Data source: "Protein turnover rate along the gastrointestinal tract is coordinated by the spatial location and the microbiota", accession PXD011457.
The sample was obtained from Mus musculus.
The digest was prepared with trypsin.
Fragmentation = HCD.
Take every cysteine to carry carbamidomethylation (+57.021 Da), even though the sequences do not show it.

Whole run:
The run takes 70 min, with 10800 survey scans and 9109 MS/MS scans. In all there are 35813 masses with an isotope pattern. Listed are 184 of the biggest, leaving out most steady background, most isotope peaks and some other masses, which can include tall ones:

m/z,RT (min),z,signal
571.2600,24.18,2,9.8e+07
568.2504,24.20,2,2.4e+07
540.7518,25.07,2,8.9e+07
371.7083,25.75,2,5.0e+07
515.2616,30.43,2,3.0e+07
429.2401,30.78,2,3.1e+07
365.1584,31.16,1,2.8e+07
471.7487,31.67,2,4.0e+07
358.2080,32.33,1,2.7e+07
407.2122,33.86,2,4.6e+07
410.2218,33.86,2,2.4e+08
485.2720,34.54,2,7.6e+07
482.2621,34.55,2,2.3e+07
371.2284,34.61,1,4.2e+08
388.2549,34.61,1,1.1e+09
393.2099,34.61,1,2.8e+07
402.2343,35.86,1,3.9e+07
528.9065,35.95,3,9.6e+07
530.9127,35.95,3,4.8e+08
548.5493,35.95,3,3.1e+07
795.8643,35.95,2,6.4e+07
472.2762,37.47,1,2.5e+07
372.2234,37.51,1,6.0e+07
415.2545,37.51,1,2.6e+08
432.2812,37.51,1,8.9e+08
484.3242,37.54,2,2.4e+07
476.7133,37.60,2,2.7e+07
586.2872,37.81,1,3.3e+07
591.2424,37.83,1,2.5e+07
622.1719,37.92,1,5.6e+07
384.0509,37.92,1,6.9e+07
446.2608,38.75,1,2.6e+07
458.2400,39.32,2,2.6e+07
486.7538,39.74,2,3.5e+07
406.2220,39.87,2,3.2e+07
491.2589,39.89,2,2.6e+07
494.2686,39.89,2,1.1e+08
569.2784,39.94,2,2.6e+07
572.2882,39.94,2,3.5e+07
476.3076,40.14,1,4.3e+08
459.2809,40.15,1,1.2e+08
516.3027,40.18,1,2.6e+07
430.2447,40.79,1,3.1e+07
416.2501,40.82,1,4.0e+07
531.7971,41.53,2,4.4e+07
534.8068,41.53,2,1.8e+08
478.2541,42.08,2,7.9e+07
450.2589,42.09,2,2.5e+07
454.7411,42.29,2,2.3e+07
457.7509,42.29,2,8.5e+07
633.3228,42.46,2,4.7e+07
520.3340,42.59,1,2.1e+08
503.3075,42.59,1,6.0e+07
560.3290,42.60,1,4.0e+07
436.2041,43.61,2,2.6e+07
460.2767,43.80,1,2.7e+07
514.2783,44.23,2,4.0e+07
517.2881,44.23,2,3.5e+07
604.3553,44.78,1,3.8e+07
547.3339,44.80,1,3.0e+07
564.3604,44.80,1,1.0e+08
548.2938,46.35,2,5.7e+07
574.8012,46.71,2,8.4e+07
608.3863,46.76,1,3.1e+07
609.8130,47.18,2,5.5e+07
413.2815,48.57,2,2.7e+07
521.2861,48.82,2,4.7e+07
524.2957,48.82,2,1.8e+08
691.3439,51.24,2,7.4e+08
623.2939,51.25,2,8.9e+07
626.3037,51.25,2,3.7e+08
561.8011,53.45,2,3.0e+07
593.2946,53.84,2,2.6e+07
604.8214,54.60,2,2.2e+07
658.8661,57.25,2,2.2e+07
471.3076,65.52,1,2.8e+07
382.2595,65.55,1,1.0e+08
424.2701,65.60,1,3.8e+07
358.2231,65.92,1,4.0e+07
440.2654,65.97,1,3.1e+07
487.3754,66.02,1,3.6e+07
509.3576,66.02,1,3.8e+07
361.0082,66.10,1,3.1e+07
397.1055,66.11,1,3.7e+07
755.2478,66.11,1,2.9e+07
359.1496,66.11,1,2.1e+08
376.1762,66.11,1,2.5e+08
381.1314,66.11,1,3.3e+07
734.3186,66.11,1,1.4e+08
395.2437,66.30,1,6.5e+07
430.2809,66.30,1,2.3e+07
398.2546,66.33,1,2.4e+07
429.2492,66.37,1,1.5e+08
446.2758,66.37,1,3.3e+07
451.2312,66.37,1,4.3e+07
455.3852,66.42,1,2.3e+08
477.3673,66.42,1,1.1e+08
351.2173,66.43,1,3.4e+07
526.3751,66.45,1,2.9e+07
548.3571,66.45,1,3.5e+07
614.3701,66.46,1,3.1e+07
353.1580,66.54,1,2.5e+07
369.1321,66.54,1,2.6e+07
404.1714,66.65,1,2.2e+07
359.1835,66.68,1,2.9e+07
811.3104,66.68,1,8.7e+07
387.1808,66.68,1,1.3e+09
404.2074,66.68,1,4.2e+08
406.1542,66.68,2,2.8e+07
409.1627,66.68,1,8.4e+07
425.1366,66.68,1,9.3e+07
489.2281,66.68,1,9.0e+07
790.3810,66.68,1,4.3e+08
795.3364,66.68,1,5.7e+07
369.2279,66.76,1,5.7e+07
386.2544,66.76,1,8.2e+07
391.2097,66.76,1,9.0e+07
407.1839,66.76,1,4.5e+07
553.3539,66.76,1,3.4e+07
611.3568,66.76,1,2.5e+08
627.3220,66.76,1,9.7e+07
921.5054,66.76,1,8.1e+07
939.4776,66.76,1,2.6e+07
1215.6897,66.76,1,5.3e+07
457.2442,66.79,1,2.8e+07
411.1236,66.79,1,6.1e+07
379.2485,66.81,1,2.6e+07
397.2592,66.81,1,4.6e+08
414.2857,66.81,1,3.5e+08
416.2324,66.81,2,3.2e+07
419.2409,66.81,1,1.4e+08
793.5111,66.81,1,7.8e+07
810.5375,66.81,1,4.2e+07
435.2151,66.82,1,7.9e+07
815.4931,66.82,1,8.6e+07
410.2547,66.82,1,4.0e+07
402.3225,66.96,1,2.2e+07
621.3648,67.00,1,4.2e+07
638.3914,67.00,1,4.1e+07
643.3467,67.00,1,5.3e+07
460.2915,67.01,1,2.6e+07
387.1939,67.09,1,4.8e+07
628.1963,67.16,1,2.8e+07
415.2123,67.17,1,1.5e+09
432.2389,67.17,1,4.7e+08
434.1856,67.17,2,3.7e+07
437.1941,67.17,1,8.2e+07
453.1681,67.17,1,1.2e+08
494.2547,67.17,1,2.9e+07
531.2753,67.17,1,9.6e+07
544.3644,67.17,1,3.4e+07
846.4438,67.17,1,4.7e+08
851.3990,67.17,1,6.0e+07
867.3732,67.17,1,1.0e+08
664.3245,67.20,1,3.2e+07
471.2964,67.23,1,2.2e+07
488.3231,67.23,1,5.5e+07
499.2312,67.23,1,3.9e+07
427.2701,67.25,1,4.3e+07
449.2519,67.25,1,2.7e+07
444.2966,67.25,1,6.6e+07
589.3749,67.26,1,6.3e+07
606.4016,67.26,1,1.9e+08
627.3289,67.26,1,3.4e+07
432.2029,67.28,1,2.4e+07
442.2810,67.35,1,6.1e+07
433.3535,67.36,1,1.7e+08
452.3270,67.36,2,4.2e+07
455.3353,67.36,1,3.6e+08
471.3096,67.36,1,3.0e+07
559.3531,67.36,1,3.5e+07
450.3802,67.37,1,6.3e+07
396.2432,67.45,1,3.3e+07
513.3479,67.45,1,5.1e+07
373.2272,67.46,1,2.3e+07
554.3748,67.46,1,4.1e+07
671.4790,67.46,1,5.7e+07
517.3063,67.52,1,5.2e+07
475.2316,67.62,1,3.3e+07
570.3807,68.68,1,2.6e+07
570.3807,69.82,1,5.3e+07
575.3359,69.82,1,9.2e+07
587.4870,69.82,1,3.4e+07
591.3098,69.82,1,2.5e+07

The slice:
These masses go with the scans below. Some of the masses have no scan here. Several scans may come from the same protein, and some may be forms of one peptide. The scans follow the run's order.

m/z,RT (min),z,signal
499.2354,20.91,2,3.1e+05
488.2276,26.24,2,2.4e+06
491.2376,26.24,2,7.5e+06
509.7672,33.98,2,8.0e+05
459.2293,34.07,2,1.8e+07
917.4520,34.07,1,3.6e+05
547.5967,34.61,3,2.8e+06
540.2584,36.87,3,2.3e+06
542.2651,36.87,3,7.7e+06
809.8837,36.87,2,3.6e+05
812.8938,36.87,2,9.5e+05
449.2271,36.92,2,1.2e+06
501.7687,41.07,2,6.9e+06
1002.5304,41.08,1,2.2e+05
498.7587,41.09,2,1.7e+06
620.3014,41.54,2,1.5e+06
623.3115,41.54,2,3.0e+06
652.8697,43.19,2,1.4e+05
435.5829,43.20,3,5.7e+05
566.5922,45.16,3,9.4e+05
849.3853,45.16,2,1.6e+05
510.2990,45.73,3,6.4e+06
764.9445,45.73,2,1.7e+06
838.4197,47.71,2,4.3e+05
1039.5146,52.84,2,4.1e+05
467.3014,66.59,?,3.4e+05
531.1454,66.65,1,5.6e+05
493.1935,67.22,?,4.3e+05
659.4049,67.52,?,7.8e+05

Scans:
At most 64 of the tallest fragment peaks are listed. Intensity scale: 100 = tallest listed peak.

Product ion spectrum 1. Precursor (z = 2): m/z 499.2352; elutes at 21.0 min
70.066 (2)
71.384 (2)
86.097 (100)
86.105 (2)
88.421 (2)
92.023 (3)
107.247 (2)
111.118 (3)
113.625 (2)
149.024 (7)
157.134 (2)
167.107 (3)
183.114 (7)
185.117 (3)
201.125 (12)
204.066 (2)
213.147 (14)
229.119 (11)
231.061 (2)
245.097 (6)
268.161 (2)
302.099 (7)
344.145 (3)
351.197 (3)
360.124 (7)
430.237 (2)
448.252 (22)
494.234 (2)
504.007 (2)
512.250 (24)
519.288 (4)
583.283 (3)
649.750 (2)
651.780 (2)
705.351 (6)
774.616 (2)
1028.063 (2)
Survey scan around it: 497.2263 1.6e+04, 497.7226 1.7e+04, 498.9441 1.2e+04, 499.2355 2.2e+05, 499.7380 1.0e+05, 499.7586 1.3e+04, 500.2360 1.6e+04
Peak identities:
268.161,y2 +DK(+6.02)
512.250,y4 +PM(+15.99)
229.119,b2 +ID
344.145,b3 +D
583.283,b6 +AAP
351.197,y3-CH4SO
448.252,y4-CH4SO
494.234,y4-H2O
519.288,y5-CH4SO
705.351,y7-CH4SO
201.125,a2
231.061,int. DD
245.097,int. PM(+15.99)
302.099,int. DDA
360.124,int. PM(+15.99)D
70.066,imm. P
86.097,imm. L/I
Proposed peptide: IDDAAPM(+15.99)DK(+6.02) (98%)

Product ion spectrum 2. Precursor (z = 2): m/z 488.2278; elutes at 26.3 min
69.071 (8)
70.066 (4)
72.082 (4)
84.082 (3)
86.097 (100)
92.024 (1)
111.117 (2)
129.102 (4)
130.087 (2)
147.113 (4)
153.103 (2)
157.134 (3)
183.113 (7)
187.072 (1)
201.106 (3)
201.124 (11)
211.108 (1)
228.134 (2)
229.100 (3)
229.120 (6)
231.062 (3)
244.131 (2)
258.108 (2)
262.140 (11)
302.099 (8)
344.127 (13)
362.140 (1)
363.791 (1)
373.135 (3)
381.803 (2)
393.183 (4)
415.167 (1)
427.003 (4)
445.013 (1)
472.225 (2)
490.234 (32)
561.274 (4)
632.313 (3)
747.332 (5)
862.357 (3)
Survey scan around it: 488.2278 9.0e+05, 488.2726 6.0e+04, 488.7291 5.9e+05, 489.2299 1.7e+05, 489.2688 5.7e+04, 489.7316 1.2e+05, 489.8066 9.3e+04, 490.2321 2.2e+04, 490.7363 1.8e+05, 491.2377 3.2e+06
Peak identities:
147.113,y1 +K
262.140,y2 +D
393.183,y3 +M
490.234,y4 +P
561.274,y5 +A
632.313,y6 +A
747.332,y7 +D
862.357,y8 +D
229.120,b2 +ID
129.102,y1-H2O
130.087,y1-NH3
244.131,y2-H2O
472.225,y4-H2O
211.108,b2-H2O
201.124,a2
187.072,int. DA
201.106,int. PM-CO
229.100,int. PM
231.062,int. DD
258.108,int. DAA
302.099,int. DDA
344.127,int. PMD
373.135,int. DDAA
415.167,int. APMD
70.066,imm. P
84.082,imm. K-NH3
86.097,imm. L/I
Proposed peptide: IDDAAPMDK (99%)

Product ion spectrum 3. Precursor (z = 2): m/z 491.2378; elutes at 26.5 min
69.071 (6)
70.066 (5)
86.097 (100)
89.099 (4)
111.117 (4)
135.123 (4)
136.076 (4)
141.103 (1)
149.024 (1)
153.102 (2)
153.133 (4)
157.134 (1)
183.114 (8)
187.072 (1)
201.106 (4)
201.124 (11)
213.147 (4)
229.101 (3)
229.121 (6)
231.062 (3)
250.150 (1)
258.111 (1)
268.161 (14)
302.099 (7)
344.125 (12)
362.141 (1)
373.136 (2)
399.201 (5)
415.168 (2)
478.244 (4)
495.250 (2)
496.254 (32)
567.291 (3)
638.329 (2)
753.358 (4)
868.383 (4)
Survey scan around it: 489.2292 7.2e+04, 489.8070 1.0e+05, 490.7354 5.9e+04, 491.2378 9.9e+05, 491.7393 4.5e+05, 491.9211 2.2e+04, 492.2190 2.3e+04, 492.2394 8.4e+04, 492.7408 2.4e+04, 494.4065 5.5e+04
Relative to scan 2, the neutral mass is about 6.02 Da heavier. Shared peaks include that scan's b2. Shifted by that mass: scan 2's y1 to 153.133, y2 to 268.161, y3 to 399.201, y4 to 496.254, y5 to 567.291.
Peak identities:
153.133,y1 +K(+6.02)
268.161,y2 +D
399.201,y3 +M
496.254,y4 +P
567.291,y5 +A
638.329,y6 +A
753.358,y7 +D
868.383,y8 +D
229.121,b2 +ID
135.123,y1-H2O
250.150,y2-H2O
478.244,y4-H2O
201.124,a2
187.072,int. DA
201.106,int. PM-CO
229.101,int. PM
231.062,int. DD
258.111,int. DAA
302.099,int. DDA
344.125,int. PMD
373.136,int. DDAA
415.168,int. APMD
70.066,imm. P
86.097,imm. L/I
Proposed peptide: IDDAAPMDK(+6.02) (99%)

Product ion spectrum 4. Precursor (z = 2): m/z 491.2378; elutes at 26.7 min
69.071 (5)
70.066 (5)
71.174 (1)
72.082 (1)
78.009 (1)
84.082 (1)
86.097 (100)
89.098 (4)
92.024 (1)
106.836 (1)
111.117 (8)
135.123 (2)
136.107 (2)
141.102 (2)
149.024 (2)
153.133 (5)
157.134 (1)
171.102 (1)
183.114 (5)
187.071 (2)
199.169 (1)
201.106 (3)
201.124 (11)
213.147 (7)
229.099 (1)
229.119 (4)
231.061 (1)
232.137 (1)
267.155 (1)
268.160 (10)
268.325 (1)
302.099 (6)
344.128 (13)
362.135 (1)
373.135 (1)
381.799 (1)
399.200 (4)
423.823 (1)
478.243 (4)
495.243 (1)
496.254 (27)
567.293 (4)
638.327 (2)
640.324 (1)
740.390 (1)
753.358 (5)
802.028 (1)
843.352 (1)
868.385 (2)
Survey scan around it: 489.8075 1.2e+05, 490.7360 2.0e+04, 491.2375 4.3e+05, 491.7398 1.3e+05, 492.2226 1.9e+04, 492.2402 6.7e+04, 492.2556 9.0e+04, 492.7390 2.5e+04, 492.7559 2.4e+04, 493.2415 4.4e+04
Same precursor as scan 3 and at about the same time. Recurring here: that scan's y1, y2, y3, y4, y5, y6, y7 and y8.
Peak identities:
153.133,y1 +K(+6.02)
268.160,y2 +D
399.200,y3 +M
496.254,y4 +P
567.293,y5 +A
638.327,y6 +A
753.358,y7 +D
868.385,y8 +D
229.119,b2 +ID
135.123,y1-H2O
136.107,y1-NH3
478.243,y4-H2O
201.124,a2
187.071,int. DA
201.106,int. PM-CO
229.099,int. PM
231.061,int. DD
302.099,int. DDA
344.128,int. PMD
373.135,int. DDAA
70.066,imm. P
86.097,imm. L/I
Proposed peptide: IDDAAPMDK(+6.02) (99%)

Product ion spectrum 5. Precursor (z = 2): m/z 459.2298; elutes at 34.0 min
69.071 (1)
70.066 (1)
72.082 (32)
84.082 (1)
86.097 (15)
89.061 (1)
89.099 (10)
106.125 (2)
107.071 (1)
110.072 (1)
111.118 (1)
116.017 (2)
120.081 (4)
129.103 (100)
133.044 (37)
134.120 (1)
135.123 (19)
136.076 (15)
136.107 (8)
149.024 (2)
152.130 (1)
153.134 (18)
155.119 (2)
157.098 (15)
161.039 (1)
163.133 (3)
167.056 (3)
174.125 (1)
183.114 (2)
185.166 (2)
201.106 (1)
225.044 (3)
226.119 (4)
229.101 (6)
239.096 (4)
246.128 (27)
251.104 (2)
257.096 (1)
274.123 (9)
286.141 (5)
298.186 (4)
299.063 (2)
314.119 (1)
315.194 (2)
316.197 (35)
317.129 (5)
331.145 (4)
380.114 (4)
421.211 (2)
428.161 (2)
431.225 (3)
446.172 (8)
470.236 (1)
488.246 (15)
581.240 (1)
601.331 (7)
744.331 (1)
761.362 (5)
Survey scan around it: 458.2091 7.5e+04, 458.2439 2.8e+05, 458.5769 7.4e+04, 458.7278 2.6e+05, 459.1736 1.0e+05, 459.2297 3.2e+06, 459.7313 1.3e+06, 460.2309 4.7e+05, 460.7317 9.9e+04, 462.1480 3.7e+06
Peak identities:
153.134,y1 +K(+6.02)
316.197,y2 +Y
431.225,y3 +D
488.246,y4 +G
601.331,y5 +L
761.362,y6 +C
157.098,b2 +GV
317.129,b3 +C
135.123,y1-H2O
136.107,y1-NH3
298.186,y2-H2O
470.236,y4-H2O
744.331,y6-NH3
129.103,a2
246.128,int. CL-CO
274.123,int. CL
286.141,int. LGD
331.145,int. CLG
446.172,int. CLGD
72.082,imm. V
86.097,imm. L/I
133.044,imm. C(cam)
136.076,imm. Y
Proposed peptide: GVCLGDYK(+6.02) (99%)

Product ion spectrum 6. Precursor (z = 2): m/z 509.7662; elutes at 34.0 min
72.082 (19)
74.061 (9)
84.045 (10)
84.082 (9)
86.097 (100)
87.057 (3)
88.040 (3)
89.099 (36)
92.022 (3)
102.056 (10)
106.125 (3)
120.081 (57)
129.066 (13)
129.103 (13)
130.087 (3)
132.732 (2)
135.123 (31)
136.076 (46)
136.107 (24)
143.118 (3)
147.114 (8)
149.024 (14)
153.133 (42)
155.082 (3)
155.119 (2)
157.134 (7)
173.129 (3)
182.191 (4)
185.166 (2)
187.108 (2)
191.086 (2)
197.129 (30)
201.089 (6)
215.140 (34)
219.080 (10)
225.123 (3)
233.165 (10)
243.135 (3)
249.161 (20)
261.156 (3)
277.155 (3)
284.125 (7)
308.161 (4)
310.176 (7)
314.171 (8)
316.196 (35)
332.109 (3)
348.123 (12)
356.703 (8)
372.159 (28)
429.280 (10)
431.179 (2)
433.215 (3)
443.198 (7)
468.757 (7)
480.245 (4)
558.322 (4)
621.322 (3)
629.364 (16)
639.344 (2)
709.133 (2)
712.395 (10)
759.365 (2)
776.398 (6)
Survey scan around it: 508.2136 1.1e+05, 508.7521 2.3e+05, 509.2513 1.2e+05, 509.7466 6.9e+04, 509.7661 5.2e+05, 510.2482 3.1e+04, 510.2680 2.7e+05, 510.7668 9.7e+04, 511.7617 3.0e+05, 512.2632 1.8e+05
Peak identities:
153.133,y1 +K(+6.02)
316.196,y2 +Y
429.280,y3 +I
558.322,y4 +E
629.364,y5 +A
776.398,y6 +M(+15.99)
243.135,b2 +EI
135.123,y1-H2O
136.107,y1-NH3
712.395,y6-CH4SO
759.365,y6-NH3
225.123,b2-H2O
372.159,b3-H2O
443.198,b4-H2O
102.056,a1
215.140,a2
191.086,int. M(+15.99)A-CO
201.089,int. AE
219.080,int. M(+15.99)A
249.161,int. IY-CO
277.155,int. IY
314.171,int. AEI
348.123,int. M(+15.99)AE
84.045,imm. E-H2O
86.097,imm. L/I
136.076,imm. Y
Proposed peptide: EIM(+15.99)AEIYK(+6.02) (99%)

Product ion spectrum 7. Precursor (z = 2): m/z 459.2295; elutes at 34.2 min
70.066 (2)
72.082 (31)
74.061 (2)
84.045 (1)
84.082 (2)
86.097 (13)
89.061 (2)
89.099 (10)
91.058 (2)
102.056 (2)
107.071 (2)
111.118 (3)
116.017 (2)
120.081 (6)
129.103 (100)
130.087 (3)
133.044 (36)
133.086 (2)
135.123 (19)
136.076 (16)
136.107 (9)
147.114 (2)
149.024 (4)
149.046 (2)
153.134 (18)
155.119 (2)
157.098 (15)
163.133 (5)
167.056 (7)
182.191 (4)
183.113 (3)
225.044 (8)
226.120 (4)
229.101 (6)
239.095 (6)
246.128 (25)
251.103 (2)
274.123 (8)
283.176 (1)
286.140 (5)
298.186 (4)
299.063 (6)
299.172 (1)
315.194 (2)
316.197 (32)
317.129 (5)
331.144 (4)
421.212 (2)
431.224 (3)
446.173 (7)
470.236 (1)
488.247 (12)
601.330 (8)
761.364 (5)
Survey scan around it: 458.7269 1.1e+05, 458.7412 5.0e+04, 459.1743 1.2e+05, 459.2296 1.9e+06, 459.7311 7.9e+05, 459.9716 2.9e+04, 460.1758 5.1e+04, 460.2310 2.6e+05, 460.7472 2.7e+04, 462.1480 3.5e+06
Same precursor as scan 5 and at about the same time. The peaks in common include that scan's b2, b3, y1, y2, y3, y4, y5 and y6.
Peak identities:
153.134,y1 +K(+6.02)
316.197,y2 +Y
431.224,y3 +D
488.247,y4 +G
601.330,y5 +L
761.364,y6 +C
157.098,b2 +GV
317.129,b3 +C
135.123,y1-H2O
136.107,y1-NH3
298.186,y2-H2O
299.172,y2-NH3
470.236,y4-H2O
129.103,a2
246.128,int. CL-CO
274.123,int. CL
286.140,int. LGD
331.144,int. CLG
446.173,int. CLGD
72.082,imm. V
86.097,imm. L/I
133.044,imm. C(cam)
136.076,imm. Y
Proposed peptide: GVCLGDYK(+6.02) (99%)

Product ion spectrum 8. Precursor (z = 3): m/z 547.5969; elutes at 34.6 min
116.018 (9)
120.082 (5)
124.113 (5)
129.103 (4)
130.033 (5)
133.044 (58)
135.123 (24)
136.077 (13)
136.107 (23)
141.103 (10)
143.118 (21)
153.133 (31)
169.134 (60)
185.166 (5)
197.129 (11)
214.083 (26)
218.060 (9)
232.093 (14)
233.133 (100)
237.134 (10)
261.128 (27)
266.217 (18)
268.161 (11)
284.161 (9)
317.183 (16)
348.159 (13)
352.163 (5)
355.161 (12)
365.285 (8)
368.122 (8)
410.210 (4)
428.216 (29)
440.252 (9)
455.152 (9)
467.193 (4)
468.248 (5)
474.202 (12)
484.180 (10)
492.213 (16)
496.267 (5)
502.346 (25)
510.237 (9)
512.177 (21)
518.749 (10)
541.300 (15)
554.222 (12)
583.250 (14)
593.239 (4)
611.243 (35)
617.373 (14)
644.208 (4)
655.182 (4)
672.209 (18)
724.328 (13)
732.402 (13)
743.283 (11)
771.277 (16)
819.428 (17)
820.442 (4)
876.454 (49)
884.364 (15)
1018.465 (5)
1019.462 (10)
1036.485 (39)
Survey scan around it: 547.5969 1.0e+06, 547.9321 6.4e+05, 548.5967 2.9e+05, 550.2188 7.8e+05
Peak identities:
153.133,y1 +K(+6.02)
266.217,y2 +L
365.285,y3 +V
502.346,y4 +H
617.373,y5 +D
732.402,y6 +D
819.428,y7 +S
876.454,y8 +G
1036.485,y9 +C
518.749,y9^2
261.128,b2 +M(+15.99)I
348.159,b3 +S
492.213,b5 +SG
135.123,y1-H2O
136.107,y1-NH3
1018.465,y9-H2O
1019.462,y9-NH3
510.237,y9-NH3^2
197.129,b2-CH4SO
284.161,b3-CH4SO
428.216,b5-CH4SO
474.202,b5-H2O
541.300,b6-CH4SO
233.133,a2
214.083,int. SSG-H2O
218.060,int. CG
232.093,int. SSG
237.134,int. HV
352.163,int. DHV
368.122,int. DDH
455.152,int. SDDH
467.193,int. DDHV
133.044,imm. C(cam)
Proposed peptide: M(+15.99)ISSGICGSDDHVLK(+6.02) (99%)

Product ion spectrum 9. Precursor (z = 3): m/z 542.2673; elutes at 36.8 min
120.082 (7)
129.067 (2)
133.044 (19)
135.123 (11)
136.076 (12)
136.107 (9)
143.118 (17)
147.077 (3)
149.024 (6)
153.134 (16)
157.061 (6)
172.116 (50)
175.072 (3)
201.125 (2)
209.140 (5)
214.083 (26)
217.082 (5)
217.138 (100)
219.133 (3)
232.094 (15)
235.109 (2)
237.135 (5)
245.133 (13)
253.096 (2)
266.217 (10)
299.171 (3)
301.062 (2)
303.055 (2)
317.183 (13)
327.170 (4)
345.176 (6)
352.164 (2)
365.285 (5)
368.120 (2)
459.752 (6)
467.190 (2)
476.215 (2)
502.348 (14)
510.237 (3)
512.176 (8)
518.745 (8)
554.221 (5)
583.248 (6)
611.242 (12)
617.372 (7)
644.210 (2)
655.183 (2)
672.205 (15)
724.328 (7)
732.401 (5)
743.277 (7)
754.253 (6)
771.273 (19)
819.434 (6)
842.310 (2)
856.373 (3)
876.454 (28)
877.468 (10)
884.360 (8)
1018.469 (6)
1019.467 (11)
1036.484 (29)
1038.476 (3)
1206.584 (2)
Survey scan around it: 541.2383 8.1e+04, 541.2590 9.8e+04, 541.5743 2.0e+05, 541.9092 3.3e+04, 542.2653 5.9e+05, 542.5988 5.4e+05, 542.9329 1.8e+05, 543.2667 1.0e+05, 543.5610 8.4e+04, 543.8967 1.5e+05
Compared with scan 8, this peptide measures about 15.99 Da lighter. The peaks in common include that scan's y3, y4, y5, y6, y7, y8, y9 and y9^2. Shifted by that mass: that scan's b2 to 245.133, b5 to 476.215.
Peak identities:
153.134,y1 +K(+6.02)
266.217,y2 +L
365.285,y3 +V
502.348,y4 +H
617.372,y5 +D
732.401,y6 +D
819.434,y7 +S
876.454,y8 +G
1036.484,y9 +C
518.745,y9^2
1206.584,y11 +GI
245.133,b2 +MI
476.215,b5 +SSG
135.123,y1-H2O
136.107,y1-NH3
1018.469,y9-H2O
1019.467,y9-NH3
510.237,y9-NH3^2
217.138,a2
147.077,int. SS-CO
157.061,int. SS-H2O
175.072,int. SS
201.125,int. IS
209.140,int. HV-CO
214.083,int. SSG-H2O
232.094,int. SSG
237.135,int. HV
253.096,int. DH
345.176,int. ISSG
352.164,int. DHV
368.120,int. DDH
467.190,int. DDHV
133.044,imm. C(cam)
Proposed peptide: MISSGICGSDDHVLK(+6.02) (99%)

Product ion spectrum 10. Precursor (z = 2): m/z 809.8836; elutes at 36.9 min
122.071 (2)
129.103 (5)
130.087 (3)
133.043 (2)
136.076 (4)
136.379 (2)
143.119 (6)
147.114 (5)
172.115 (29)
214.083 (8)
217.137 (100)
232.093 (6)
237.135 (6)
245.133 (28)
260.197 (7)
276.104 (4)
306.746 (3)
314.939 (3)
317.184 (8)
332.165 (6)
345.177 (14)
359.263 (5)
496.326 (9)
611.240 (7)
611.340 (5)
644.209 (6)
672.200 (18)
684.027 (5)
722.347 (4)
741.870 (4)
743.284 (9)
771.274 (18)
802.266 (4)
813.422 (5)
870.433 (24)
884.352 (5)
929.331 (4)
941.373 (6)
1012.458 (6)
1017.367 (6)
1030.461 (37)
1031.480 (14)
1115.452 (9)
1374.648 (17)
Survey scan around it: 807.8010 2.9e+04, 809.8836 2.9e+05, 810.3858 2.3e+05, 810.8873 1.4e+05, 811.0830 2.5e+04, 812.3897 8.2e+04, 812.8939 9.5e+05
Against scan 9, this peptide measures about 6.03 Da lighter. Shared peaks include scan 9's b2. Moved by the same mass: scan 9's y2 to 260.197, y3 to 359.263, y4 to 496.326, y7 to 813.422, y8 to 870.433.
Peak identities:
147.114,y1 +K
260.197,y2 +L
359.263,y3 +V
496.326,y4 +H
813.422,y7 +SDD
870.433,y8 +G
1030.461,y9 +C
1374.648,y13
245.133,b2 +MI
332.165,b3 +S
129.103,y1-H2O
130.087,y1-NH3
1012.458,y9-H2O
217.137,a2
214.083,int. SSG-H2O
232.093,int. SSG
237.135,int. HV
345.177,int. ISSG
133.043,imm. C(cam)
Proposed peptide: MISSGICGSDDHVLK (99%)

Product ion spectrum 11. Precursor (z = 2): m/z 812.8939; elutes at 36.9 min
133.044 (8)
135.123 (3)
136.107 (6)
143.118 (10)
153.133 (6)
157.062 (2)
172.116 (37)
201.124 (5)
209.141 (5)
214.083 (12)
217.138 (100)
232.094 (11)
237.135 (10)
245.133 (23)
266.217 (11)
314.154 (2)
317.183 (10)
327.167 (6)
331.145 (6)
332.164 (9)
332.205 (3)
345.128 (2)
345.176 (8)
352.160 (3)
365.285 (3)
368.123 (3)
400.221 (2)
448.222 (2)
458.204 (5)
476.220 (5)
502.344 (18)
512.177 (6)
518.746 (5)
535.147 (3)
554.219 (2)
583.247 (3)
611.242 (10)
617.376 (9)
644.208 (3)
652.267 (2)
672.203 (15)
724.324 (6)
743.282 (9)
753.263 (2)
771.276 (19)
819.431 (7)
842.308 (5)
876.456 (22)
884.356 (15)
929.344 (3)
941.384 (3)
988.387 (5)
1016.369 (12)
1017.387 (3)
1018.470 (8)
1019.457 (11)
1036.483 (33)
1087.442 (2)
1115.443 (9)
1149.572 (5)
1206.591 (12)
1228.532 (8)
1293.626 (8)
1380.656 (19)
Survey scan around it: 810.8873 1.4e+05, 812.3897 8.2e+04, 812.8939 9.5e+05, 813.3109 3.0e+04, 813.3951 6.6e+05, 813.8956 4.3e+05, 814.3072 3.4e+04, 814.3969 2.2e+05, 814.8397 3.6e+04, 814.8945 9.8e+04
Same neutral mass as scan 9, in a different charge state and at about the same time. Recurring here: that scan's y3, y4, y5, y7, y8, y9, y9^2 and y11.
Peak identities:
153.133,y1 +K(+6.02)
266.217,y2 +L
365.285,y3 +V
502.344,y4 +H
617.376,y5 +D
819.431,y7 +SD
876.456,y8 +G
1036.483,y9 +C
518.746,y9^2
1149.572,y10 +I
1206.591,y11 +G
1293.626,y12 +S
1380.656,y13 +S
245.133,b2 +MI
332.164,b3 +S
476.220,b5 +SG
135.123,y1-H2O
136.107,y1-NH3
1018.470,y9-H2O
1019.457,y9-NH3
314.154,b3-H2O
458.204,b5-H2O
217.138,a2
448.222,a5
201.124,int. IS
209.141,int. HV-CO
214.083,int. SSG-H2O
232.094,int. SSG
237.135,int. HV
331.145,int. GIC
345.176,int. ISSG
352.160,int. DHV
368.123,int. DDH
133.044,imm. C(cam)
Proposed peptide: MISSGICGSDDHVLK(+6.02) (99%)

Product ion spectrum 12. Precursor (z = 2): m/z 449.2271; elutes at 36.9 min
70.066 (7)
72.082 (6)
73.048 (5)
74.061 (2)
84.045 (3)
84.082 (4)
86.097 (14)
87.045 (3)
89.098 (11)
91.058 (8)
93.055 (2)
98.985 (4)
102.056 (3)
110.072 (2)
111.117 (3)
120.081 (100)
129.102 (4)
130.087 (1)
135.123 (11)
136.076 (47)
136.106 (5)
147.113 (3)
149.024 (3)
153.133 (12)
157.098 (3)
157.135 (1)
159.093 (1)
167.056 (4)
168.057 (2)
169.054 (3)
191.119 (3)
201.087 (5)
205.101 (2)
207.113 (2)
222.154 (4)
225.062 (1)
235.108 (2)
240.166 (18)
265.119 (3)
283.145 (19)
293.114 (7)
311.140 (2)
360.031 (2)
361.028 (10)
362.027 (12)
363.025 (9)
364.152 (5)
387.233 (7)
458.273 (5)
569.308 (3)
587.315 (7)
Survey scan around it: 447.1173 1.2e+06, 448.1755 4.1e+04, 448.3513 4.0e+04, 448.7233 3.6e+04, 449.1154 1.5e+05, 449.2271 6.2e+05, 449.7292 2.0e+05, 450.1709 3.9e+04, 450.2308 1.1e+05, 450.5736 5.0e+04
Peak identities:
153.133,y1 +K(+6.02)
240.166,y2 +S
387.233,y3 +F
458.273,y4 +A
587.315,y5 +E
311.140,b2 +FY
135.123,y1-H2O
136.106,y1-NH3
222.154,y2-H2O
569.308,y5-H2O
283.145,a2
201.087,int. EA
207.113,int. FS-CO
235.108,int. FS
265.119,int. YE-CO
293.114,int. YE
364.152,int. YEA
84.045,imm. E-H2O
102.056,imm. E
120.081,imm. F
136.076,imm. Y
Proposed peptide: FYEAFSK(+6.02) (99%)

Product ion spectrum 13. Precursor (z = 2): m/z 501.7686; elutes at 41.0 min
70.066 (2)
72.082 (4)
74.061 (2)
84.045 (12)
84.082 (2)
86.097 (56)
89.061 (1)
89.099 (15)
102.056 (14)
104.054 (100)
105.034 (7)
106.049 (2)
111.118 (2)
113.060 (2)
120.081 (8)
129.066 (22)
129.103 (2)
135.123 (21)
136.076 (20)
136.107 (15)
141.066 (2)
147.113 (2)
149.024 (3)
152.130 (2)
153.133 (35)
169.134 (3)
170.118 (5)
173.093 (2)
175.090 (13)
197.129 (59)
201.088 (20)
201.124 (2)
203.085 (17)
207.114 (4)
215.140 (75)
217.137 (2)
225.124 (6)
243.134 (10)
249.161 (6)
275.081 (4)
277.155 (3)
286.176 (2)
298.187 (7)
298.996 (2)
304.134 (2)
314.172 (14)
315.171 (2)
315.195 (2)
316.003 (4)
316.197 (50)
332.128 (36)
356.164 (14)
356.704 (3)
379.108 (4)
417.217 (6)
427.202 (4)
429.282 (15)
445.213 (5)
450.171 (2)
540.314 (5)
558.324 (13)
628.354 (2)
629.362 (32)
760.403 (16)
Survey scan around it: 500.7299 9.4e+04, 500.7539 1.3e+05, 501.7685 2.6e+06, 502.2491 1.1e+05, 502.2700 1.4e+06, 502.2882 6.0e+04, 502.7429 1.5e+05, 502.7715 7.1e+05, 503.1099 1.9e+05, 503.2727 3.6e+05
Compared with scan 6, this peptide measures about 16.00 Da lighter. Shared peaks include scan 6's b2, y1, y2, y3, y4 and y5. Shifted by that mass: that scan's y6 to 760.403.
Peak identities:
153.133,y1 +K(+6.02)
316.197,y2 +Y
429.282,y3 +I
558.324,y4 +E
629.362,y5 +A
760.403,y6 +M
243.134,b2 +EI
445.213,b4 +MA
135.123,y1-H2O
136.107,y1-NH3
298.187,y2-H2O
540.314,y4-H2O
225.124,b2-H2O
356.164,b3-H2O
427.202,b4-H2O
102.056,a1
215.140,a2
417.217,a4
173.093,int. AE-CO
175.090,int. MA-CO
201.088,int. AE
203.085,int. MA
249.161,int. IY-CO
277.155,int. IY
314.172,int. AEI
332.128,int. MAE
84.045,imm. E-H2O
86.097,imm. L/I
104.054,imm. M
136.076,imm. Y
Proposed peptide: EIMAEIYK(+6.02) (99%)

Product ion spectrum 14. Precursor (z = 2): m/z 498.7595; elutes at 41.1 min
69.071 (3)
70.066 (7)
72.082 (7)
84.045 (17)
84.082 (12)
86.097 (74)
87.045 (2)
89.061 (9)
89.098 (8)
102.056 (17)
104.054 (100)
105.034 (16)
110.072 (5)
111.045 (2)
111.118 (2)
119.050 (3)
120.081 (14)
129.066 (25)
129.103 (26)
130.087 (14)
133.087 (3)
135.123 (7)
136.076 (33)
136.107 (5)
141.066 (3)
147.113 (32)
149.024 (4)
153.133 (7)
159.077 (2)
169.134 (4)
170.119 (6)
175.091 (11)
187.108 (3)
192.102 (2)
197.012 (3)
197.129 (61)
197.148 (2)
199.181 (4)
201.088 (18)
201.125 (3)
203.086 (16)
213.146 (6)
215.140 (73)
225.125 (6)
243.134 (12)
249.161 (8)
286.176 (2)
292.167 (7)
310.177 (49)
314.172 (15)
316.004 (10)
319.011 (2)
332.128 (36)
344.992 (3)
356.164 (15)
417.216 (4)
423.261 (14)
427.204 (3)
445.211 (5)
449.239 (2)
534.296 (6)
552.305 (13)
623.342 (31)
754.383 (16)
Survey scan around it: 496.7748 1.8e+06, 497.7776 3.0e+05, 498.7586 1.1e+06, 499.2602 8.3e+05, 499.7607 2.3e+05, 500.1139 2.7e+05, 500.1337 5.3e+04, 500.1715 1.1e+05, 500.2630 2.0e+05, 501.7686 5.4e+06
Compared with scan 13, the neutral mass is about 6.02 Da lighter. Shared peaks include that scan's b2 and b4. Shifted by that mass: that scan's y1 to 147.113, y2 to 310.177, y3 to 423.261, y4 to 552.305, y5 to 623.342.
Peak identities:
147.113,y1 +K
310.177,y2 +Y
423.261,y3 +I
552.305,y4 +E
623.342,y5 +A
754.383,y6 +M
243.134,b2 +EI
445.211,b4 +MA
129.103,y1-H2O
130.087,y1-NH3
292.167,y2-H2O
534.296,y4-H2O
225.125,b2-H2O
356.164,b3-H2O
427.204,b4-H2O
102.056,a1
215.140,a2
417.216,a4
175.091,int. MA-CO
201.088,int. AE
203.086,int. MA
314.172,int. AEI
332.128,int. MAE
84.045,imm. E-H2O
84.082,imm. K-NH3
86.097,imm. L/I
104.054,imm. M
136.076,imm. Y
Proposed peptide: EIMAEIYK (99%)

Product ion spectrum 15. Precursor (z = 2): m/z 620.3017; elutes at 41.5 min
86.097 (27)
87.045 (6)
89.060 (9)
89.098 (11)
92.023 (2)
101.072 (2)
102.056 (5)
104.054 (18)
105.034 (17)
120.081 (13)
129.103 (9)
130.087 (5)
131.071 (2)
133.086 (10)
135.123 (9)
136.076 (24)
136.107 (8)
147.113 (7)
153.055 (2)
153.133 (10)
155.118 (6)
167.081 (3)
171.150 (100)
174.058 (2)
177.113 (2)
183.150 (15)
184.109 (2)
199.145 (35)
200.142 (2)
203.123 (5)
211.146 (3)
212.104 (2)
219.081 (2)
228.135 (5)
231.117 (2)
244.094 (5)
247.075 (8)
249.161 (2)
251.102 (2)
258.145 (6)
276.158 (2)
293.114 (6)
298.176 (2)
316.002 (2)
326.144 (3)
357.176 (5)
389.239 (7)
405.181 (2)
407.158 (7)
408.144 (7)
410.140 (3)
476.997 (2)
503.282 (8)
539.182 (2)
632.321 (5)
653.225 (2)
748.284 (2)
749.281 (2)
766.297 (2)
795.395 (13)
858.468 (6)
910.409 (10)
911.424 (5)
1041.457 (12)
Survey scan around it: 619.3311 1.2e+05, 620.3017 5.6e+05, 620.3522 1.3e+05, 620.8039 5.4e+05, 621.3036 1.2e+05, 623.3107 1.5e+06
Peak identities:
147.113,y1 +K
276.158,y2 +E
389.239,y3 +L
503.282,y4 +N
632.321,y5 +E
795.395,y6 +Y
910.409,y7 +D
1041.457,y8 +M
199.145,b2 +VV
129.103,y1-H2O
130.087,y1-NH3
258.145,y2-H2O
171.150,a2
203.123,int. VM-CO
219.081,int. MD-CO
228.135,int. NL
231.117,int. VM
244.094,int. EN
247.075,int. MD
293.114,int. YE
357.176,int. ENL
407.158,int. YEN
410.140,int. MDY
539.182,int. MDYE
86.097,imm. L/I
102.056,imm. E
104.054,imm. M
136.076,imm. Y
Proposed peptide: VVMDYENLEK (99%)

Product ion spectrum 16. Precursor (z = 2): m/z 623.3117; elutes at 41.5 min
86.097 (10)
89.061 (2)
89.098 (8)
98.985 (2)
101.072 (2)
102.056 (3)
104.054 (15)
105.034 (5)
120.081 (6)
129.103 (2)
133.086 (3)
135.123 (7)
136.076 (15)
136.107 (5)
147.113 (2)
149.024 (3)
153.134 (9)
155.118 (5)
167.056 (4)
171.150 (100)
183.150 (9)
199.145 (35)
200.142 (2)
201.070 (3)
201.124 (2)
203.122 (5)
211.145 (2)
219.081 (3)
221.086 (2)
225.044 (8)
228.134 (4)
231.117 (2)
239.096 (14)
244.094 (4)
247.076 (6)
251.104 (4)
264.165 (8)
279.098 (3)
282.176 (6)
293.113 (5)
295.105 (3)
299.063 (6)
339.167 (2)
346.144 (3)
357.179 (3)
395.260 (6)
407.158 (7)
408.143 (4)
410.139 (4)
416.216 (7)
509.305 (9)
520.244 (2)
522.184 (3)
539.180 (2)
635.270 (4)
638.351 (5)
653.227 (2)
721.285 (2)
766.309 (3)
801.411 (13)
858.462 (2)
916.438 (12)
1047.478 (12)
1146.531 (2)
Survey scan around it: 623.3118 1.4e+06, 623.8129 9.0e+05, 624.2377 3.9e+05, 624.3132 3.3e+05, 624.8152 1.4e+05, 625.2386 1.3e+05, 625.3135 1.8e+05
Against scan 15, the neutral mass is about 6.02 Da heavier. Shared peaks include that scan's b2. Moved by the same mass: scan 15's y1 to 153.134, y2 to 282.176, y3 to 395.260, y4 to 509.305, y5 to 638.351.
Peak identities:
153.134,y1 +K(+6.02)
282.176,y2 +E
395.260,y3 +L
509.305,y4 +N
638.351,y5 +E
801.411,y6 +Y
916.438,y7 +D
1047.478,y8 +M
199.145,b2 +VV
135.123,y1-H2O
136.107,y1-NH3
264.165,y2-H2O
171.150,a2
200.142,int. NL-CO
203.122,int. VM-CO
219.081,int. MD-CO
228.134,int. NL
231.117,int. VM
244.094,int. EN
247.076,int. MD
251.104,int. DY-CO
279.098,int. DY
293.113,int. YE
339.167,int. ENL-H2O
346.144,int. VMD
357.179,int. ENL
407.158,int. YEN
408.143,int. DYE
410.139,int. MDY
520.244,int. YENL
522.184,int. DYEN
539.180,int. MDYE
86.097,imm. L/I
102.056,imm. E
104.054,imm. M
136.076,imm. Y
Proposed peptide: VVMDYENLEK(+6.02) (99%)

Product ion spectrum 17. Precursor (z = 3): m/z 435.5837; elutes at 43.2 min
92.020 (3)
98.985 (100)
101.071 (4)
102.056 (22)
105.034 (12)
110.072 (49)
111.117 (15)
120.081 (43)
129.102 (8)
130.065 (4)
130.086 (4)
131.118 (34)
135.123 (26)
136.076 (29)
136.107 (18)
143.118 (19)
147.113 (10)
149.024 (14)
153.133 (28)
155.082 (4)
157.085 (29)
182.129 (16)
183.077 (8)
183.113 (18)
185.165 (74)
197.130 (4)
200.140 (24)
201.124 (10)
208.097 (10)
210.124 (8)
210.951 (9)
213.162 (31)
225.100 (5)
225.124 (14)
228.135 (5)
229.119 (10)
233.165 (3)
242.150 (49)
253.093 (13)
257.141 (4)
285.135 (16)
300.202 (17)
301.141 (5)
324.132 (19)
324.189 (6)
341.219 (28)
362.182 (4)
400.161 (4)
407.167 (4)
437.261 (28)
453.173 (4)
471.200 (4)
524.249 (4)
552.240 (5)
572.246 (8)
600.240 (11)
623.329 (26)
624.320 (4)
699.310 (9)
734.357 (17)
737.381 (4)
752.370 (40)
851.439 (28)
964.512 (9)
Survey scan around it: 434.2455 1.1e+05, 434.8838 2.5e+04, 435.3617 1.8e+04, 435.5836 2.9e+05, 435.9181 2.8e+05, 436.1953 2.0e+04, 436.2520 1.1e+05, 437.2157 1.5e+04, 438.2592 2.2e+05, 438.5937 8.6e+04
Peak identities:
153.133,y1 +K(+6.02)
300.202,y2 +F
437.261,y3 +H
623.329,y5 +AD
752.370,y6 +E
851.439,y7 +V
242.150,b2 +IQ
341.219,b3 +V
135.123,y1-H2O
136.107,y1-NH3
734.357,y6-H2O
225.124,b2-NH3
324.189,b3-NH3
324.132,int. ADH
400.161,int. DHF
453.173,int. EADH
471.200,int. ADHF
101.071,imm. Q
102.056,imm. E
110.072,imm. H
120.081,imm. F
Proposed peptide: IQVLVEADHFK(+6.02) (99%)

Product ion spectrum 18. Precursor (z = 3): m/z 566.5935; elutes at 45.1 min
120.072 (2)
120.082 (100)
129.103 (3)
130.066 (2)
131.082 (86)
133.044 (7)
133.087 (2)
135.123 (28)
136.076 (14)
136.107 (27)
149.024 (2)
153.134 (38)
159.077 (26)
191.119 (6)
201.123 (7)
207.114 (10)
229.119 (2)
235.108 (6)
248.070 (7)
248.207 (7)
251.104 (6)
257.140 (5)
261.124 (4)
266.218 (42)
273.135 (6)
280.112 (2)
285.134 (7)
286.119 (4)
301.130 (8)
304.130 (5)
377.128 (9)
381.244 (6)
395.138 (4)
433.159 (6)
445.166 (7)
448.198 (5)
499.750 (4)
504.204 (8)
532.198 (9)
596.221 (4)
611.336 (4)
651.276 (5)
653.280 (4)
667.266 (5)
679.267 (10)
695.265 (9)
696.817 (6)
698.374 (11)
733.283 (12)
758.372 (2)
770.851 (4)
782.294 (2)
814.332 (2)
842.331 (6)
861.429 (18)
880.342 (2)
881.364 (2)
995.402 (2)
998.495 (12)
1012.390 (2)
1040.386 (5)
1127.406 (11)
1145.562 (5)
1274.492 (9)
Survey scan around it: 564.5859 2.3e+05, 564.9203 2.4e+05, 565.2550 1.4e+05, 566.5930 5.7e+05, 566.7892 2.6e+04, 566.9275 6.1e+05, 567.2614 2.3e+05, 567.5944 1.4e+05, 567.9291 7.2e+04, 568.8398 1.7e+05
Peak identities:
153.134,y1 +K(+6.02)
266.218,y2 +I
381.244,y3 +D
611.336,y5 +TE
698.374,y6 +S
861.429,y7 +Y
998.495,y8 +H
499.750,y8^2
1145.562,y9 +F
696.817,y11^2 +SC
159.077,b2 +SA
135.123,y1-H2O
136.107,y1-NH3
248.207,y2-H2O
131.082,a2
201.123,int. DI-CO
207.114,int. FS-CO
229.119,int. DI
235.108,int. FS
248.070,int. SC
251.104,int. YS
257.140,int. FH-CO
273.135,int. HY-CO
285.134,int. FH
301.130,int. HY
377.128,int. FSC-H2O
395.138,int. FSC
433.159,int. STED
445.166,int. CFH
448.198,int. FHY
532.198,int. SCFH
120.082,imm. F
133.044,imm. C(cam)
136.076,imm. Y
Proposed peptide: SAFSCFHYSTEDIK(+6.02) (99%)

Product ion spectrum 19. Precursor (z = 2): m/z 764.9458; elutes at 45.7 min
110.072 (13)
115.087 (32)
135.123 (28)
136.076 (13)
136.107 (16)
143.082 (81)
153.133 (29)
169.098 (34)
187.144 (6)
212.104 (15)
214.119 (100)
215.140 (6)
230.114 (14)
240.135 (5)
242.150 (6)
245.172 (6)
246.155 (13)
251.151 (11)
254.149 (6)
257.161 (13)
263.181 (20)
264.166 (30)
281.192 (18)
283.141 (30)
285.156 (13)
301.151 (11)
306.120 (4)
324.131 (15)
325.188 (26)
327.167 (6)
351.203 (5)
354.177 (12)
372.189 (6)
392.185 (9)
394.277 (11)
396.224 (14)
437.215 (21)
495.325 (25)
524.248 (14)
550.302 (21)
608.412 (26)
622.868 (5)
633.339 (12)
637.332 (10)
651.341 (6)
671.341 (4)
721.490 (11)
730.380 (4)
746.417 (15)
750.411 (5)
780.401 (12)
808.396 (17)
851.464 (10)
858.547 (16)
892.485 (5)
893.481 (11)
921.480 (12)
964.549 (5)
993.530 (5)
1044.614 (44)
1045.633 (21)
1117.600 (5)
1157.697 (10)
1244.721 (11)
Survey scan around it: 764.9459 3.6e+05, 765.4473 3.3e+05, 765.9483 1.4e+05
Peak identities:
153.133,y1 +K(+6.02)
281.192,y2 +Q
394.277,y3 +L
495.325,y4 +T
608.412,y5 +L
721.490,y6 +I
858.547,y7 +H
1044.614,y9 +GE
1157.697,y10 +L
1244.721,y11 +S
622.868,y11^2
143.082,b2 +AA
214.119,b3 +A
285.156,b4 +A
372.189,b5 +S
671.341,b8 +LGE
808.396,b9 +H
921.480,b10 +I
135.123,y1-H2O
136.107,y1-NH3
263.181,y2-H2O
264.166,y2-NH3
354.177,b5-H2O
1117.600,b12-H2O
115.087,a2
257.161,a4
780.401,a9
893.481,a10
187.144,int. LT-CO
212.104,int. AAS-H2O
215.140,int. LT
230.114,int. AAS
242.150,int. LQ
251.151,int. HI
301.151,int. AAAS
306.120,int. GEH-H2O
324.131,int. GEH
437.215,int. LGEH
110.072,imm. H
Proposed peptide: AAAASLGEHILTLQK(+6.02) (99%)

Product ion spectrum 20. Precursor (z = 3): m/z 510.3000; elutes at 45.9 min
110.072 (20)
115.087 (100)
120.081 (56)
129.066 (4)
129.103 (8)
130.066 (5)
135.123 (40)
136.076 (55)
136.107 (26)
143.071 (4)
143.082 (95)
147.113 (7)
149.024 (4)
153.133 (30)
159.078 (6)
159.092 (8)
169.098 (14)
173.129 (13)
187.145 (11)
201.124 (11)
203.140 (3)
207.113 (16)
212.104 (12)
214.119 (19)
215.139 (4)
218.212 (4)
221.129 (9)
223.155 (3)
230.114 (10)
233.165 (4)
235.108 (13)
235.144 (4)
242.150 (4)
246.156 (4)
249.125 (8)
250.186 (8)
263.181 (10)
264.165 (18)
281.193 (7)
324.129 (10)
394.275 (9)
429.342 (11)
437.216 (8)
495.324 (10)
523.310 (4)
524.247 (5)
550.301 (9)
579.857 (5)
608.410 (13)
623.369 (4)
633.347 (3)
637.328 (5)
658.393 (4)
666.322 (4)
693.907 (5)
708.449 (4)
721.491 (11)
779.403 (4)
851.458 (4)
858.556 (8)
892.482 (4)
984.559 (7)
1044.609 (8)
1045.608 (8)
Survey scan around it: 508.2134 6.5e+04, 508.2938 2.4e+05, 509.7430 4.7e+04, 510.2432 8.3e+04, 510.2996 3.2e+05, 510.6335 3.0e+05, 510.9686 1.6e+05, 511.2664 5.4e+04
Same neutral mass as scan 19, at another charge and at about the same time. Shared peaks include scan 19's y1, y2, y3, y4, y5, y6, y7 and y9.
Peak identities:
153.133,y1 +K(+6.02)
281.193,y2 +Q
394.275,y3 +L
495.324,y4 +T
608.410,y5 +L
721.491,y6 +I
858.556,y7 +H
1044.609,y9 +GE
658.393,y12^2 +ASL
693.907,y13^2 +A
143.082,b2 +AA
214.119,b3 +A
135.123,y1-H2O
136.107,y1-NH3
263.181,y2-H2O
264.165,y2-NH3
115.087,a2
159.078,int. AS
173.129,int. SL-CO
187.145,int. LT-CO
201.124,int. SL
212.104,int. AAS-H2O
215.139,int. LT
230.114,int. AAS
242.150,int. LQ
324.129,int. GEH
437.216,int. LGEH
110.072,imm. H
1045.608,y9 iso1
Proposed peptide: AAAASLGEHILTLQK(+6.02) (99%)

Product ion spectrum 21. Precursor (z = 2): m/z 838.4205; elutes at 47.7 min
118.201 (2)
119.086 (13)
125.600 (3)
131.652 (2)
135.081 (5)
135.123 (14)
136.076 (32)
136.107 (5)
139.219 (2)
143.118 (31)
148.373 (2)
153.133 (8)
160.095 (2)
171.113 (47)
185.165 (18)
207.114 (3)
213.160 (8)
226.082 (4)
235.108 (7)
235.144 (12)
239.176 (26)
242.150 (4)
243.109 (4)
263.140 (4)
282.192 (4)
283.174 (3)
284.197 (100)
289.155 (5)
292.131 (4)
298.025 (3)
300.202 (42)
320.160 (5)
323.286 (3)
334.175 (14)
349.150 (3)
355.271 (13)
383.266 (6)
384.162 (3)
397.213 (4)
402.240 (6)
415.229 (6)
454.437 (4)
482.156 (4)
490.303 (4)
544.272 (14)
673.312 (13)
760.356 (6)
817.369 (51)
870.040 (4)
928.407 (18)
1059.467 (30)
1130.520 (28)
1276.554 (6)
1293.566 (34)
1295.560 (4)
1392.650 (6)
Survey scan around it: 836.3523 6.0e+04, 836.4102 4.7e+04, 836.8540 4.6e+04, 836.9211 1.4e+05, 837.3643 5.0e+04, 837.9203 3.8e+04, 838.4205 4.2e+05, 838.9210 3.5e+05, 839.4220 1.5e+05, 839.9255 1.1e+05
Peak identities:
153.133,y1 +K(+6.02)
300.202,y2 +F
415.229,y3 +D
544.272,y4 +E
673.312,y5 +E
817.369,y7 +GS
1059.467,y9 +NQ
1293.566,y11 +YA
1392.650,y12 +V
171.113,b2 +GL
284.197,b3 +L
383.266,b4 +V
135.123,y1-H2O
136.107,y1-NH3
282.192,y2-H2O
283.174,y2-NH3
928.407,y8-NH3
1276.554,y11-NH3
143.118,a2
355.271,a4
185.165,int. LV-CO
207.114,int. YA-CO
213.160,int. LV
235.108,int. YA
235.144,int. VY-CO
243.109,int. NQ
263.140,int. VY
334.175,int. VYA
349.150,int. YAN
136.076,imm. Y
Proposed peptide: GLLVYANQGSEEDFK(+6.02) (99%)

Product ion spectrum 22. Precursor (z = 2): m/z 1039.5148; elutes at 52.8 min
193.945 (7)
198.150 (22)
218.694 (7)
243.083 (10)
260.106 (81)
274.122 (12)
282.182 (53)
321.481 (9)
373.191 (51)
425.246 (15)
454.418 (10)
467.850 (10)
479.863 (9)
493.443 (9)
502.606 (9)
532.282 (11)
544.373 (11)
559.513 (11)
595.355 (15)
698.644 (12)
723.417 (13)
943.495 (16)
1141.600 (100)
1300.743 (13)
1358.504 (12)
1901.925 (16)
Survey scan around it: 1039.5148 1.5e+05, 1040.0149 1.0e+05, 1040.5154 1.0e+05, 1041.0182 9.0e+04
Peak identities:
425.246,y4
595.355,y6 +AV
723.417,y8 +GA
943.495,y10 +GY
1141.600,y12 +PT
260.106,b2 +VC
373.191,b3 +L
274.122,int. CL
Proposed peptide: VCLISCGFPTGYGAAVNSAK(+6.02) (90%)

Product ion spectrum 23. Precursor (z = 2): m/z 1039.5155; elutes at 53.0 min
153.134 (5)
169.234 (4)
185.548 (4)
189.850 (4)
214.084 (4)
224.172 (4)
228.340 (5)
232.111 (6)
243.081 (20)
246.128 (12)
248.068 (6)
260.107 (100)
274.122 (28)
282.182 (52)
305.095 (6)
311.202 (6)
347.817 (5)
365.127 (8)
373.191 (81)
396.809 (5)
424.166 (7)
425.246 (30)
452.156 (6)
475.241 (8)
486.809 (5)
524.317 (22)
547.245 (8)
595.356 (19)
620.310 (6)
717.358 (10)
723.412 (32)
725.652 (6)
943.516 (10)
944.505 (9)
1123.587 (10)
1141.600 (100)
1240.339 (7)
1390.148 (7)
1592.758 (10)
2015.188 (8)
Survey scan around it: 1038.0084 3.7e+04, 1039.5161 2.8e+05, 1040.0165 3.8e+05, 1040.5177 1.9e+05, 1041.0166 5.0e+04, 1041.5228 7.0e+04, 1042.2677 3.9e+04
Same precursor as scan 22 and at about the same time. Shared peaks include scan 22's b2, b3, y4, y6, y8 and y12.
Peak identities:
153.134,y1 +K(+6.02)
224.172,y2 +A
311.202,y3 +S
425.246,y4 +N
524.317,y5 +V
595.356,y6 +A
723.412,y8 +GA
1141.600,y12
1592.758,y16
260.107,b2 +VC
373.191,b3 +L
1123.587,y12-H2O
232.111,a2
246.128,int. CL-CO
274.122,int. CL
305.095,int. SCG
365.127,int. CGF
Proposed peptide: VCLISCGFPTGYGAAVNSAK(+6.02) (99%)

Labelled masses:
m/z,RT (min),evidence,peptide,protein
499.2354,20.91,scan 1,IDDAAPM(+15.99)DK(+6.02),Adh6a
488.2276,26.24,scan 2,IDDAAPMDK,Adh6a
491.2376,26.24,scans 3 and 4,IDDAAPMDK(+6.02),Adh6a
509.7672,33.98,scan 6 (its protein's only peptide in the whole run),EIM(+15.99)AEIYK(+6.02),Ctsb (rests on one peptide)
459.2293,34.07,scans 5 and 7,GVCLGDYK(+6.02),Adh6a
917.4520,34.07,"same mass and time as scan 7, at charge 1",GVCLGDYK(+6.02),Adh6a
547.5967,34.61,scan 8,M(+15.99)ISSGICGSDDHVLK(+6.02),Adh6a
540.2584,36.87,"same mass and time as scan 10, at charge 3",MISSGICGSDDHVLK,Adh6a
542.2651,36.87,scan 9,MISSGICGSDDHVLK(+6.02),Adh6a
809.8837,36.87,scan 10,MISSGICGSDDHVLK,Adh6a
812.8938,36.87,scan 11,MISSGICGSDDHVLK(+6.02),Adh6a
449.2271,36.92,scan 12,FYEAFSK(+6.02),Hsp90ab1
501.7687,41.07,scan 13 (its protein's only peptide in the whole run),EIMAEIYK(+6.02),Ctsb (rests on one peptide)
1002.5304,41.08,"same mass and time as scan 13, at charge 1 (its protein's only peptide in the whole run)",EIMAEIYK(+6.02),Ctsb (rests on one peptide)
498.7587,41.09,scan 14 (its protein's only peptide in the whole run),EIMAEIYK,Ctsb (rests on one peptide)
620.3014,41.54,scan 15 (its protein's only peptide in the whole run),VVMDYENLEK,Pnp (rests on one peptide)
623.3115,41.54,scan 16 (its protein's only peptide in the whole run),VVMDYENLEK(+6.02),Pnp (rests on one peptide)
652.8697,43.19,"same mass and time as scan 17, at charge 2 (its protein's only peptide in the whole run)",IQVLVEADHFK(+6.02),Lgals3 (rests on one peptide)
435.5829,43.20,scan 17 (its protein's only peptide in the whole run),IQVLVEADHFK(+6.02),Lgals3 (rests on one peptide)
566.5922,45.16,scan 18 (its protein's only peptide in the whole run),SAFSCFHYSTEDIK(+6.02),Chchd4 (rests on one peptide)
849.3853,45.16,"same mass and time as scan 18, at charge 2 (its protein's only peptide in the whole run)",SAFSCFHYSTEDIK(+6.02),Chchd4 (rests on one peptide)
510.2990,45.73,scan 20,AAAASLGEHILTLQK(+6.02),Naaladl1
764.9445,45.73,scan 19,AAAASLGEHILTLQK(+6.02),Naaladl1
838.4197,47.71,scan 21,GLLVYANQGSEEDFK(+6.02),Naaladl1
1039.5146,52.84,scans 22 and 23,VCLISCGFPTGYGAAVNSAK(+6.02),Adh6a
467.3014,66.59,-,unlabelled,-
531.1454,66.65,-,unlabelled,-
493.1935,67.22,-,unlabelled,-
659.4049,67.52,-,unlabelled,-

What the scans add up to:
- Scans 1, 2, 3, 4, 5, 7, 8, 9, 10, 11, 22 and 23: 4 peptides of Alcohol dehydrogenase 6A (class V) (Adh6a, E9Q5Z6). These scans cover residues 41-55, 161-189 and 317-324 of its 375 residues.
- Scans 19, 20 and 21: 2 peptides of Aminopeptidase NAALADL1 (Naaladl1, Q7M758). These scans cover residues 166-180 and 635-649 of its 745 residues.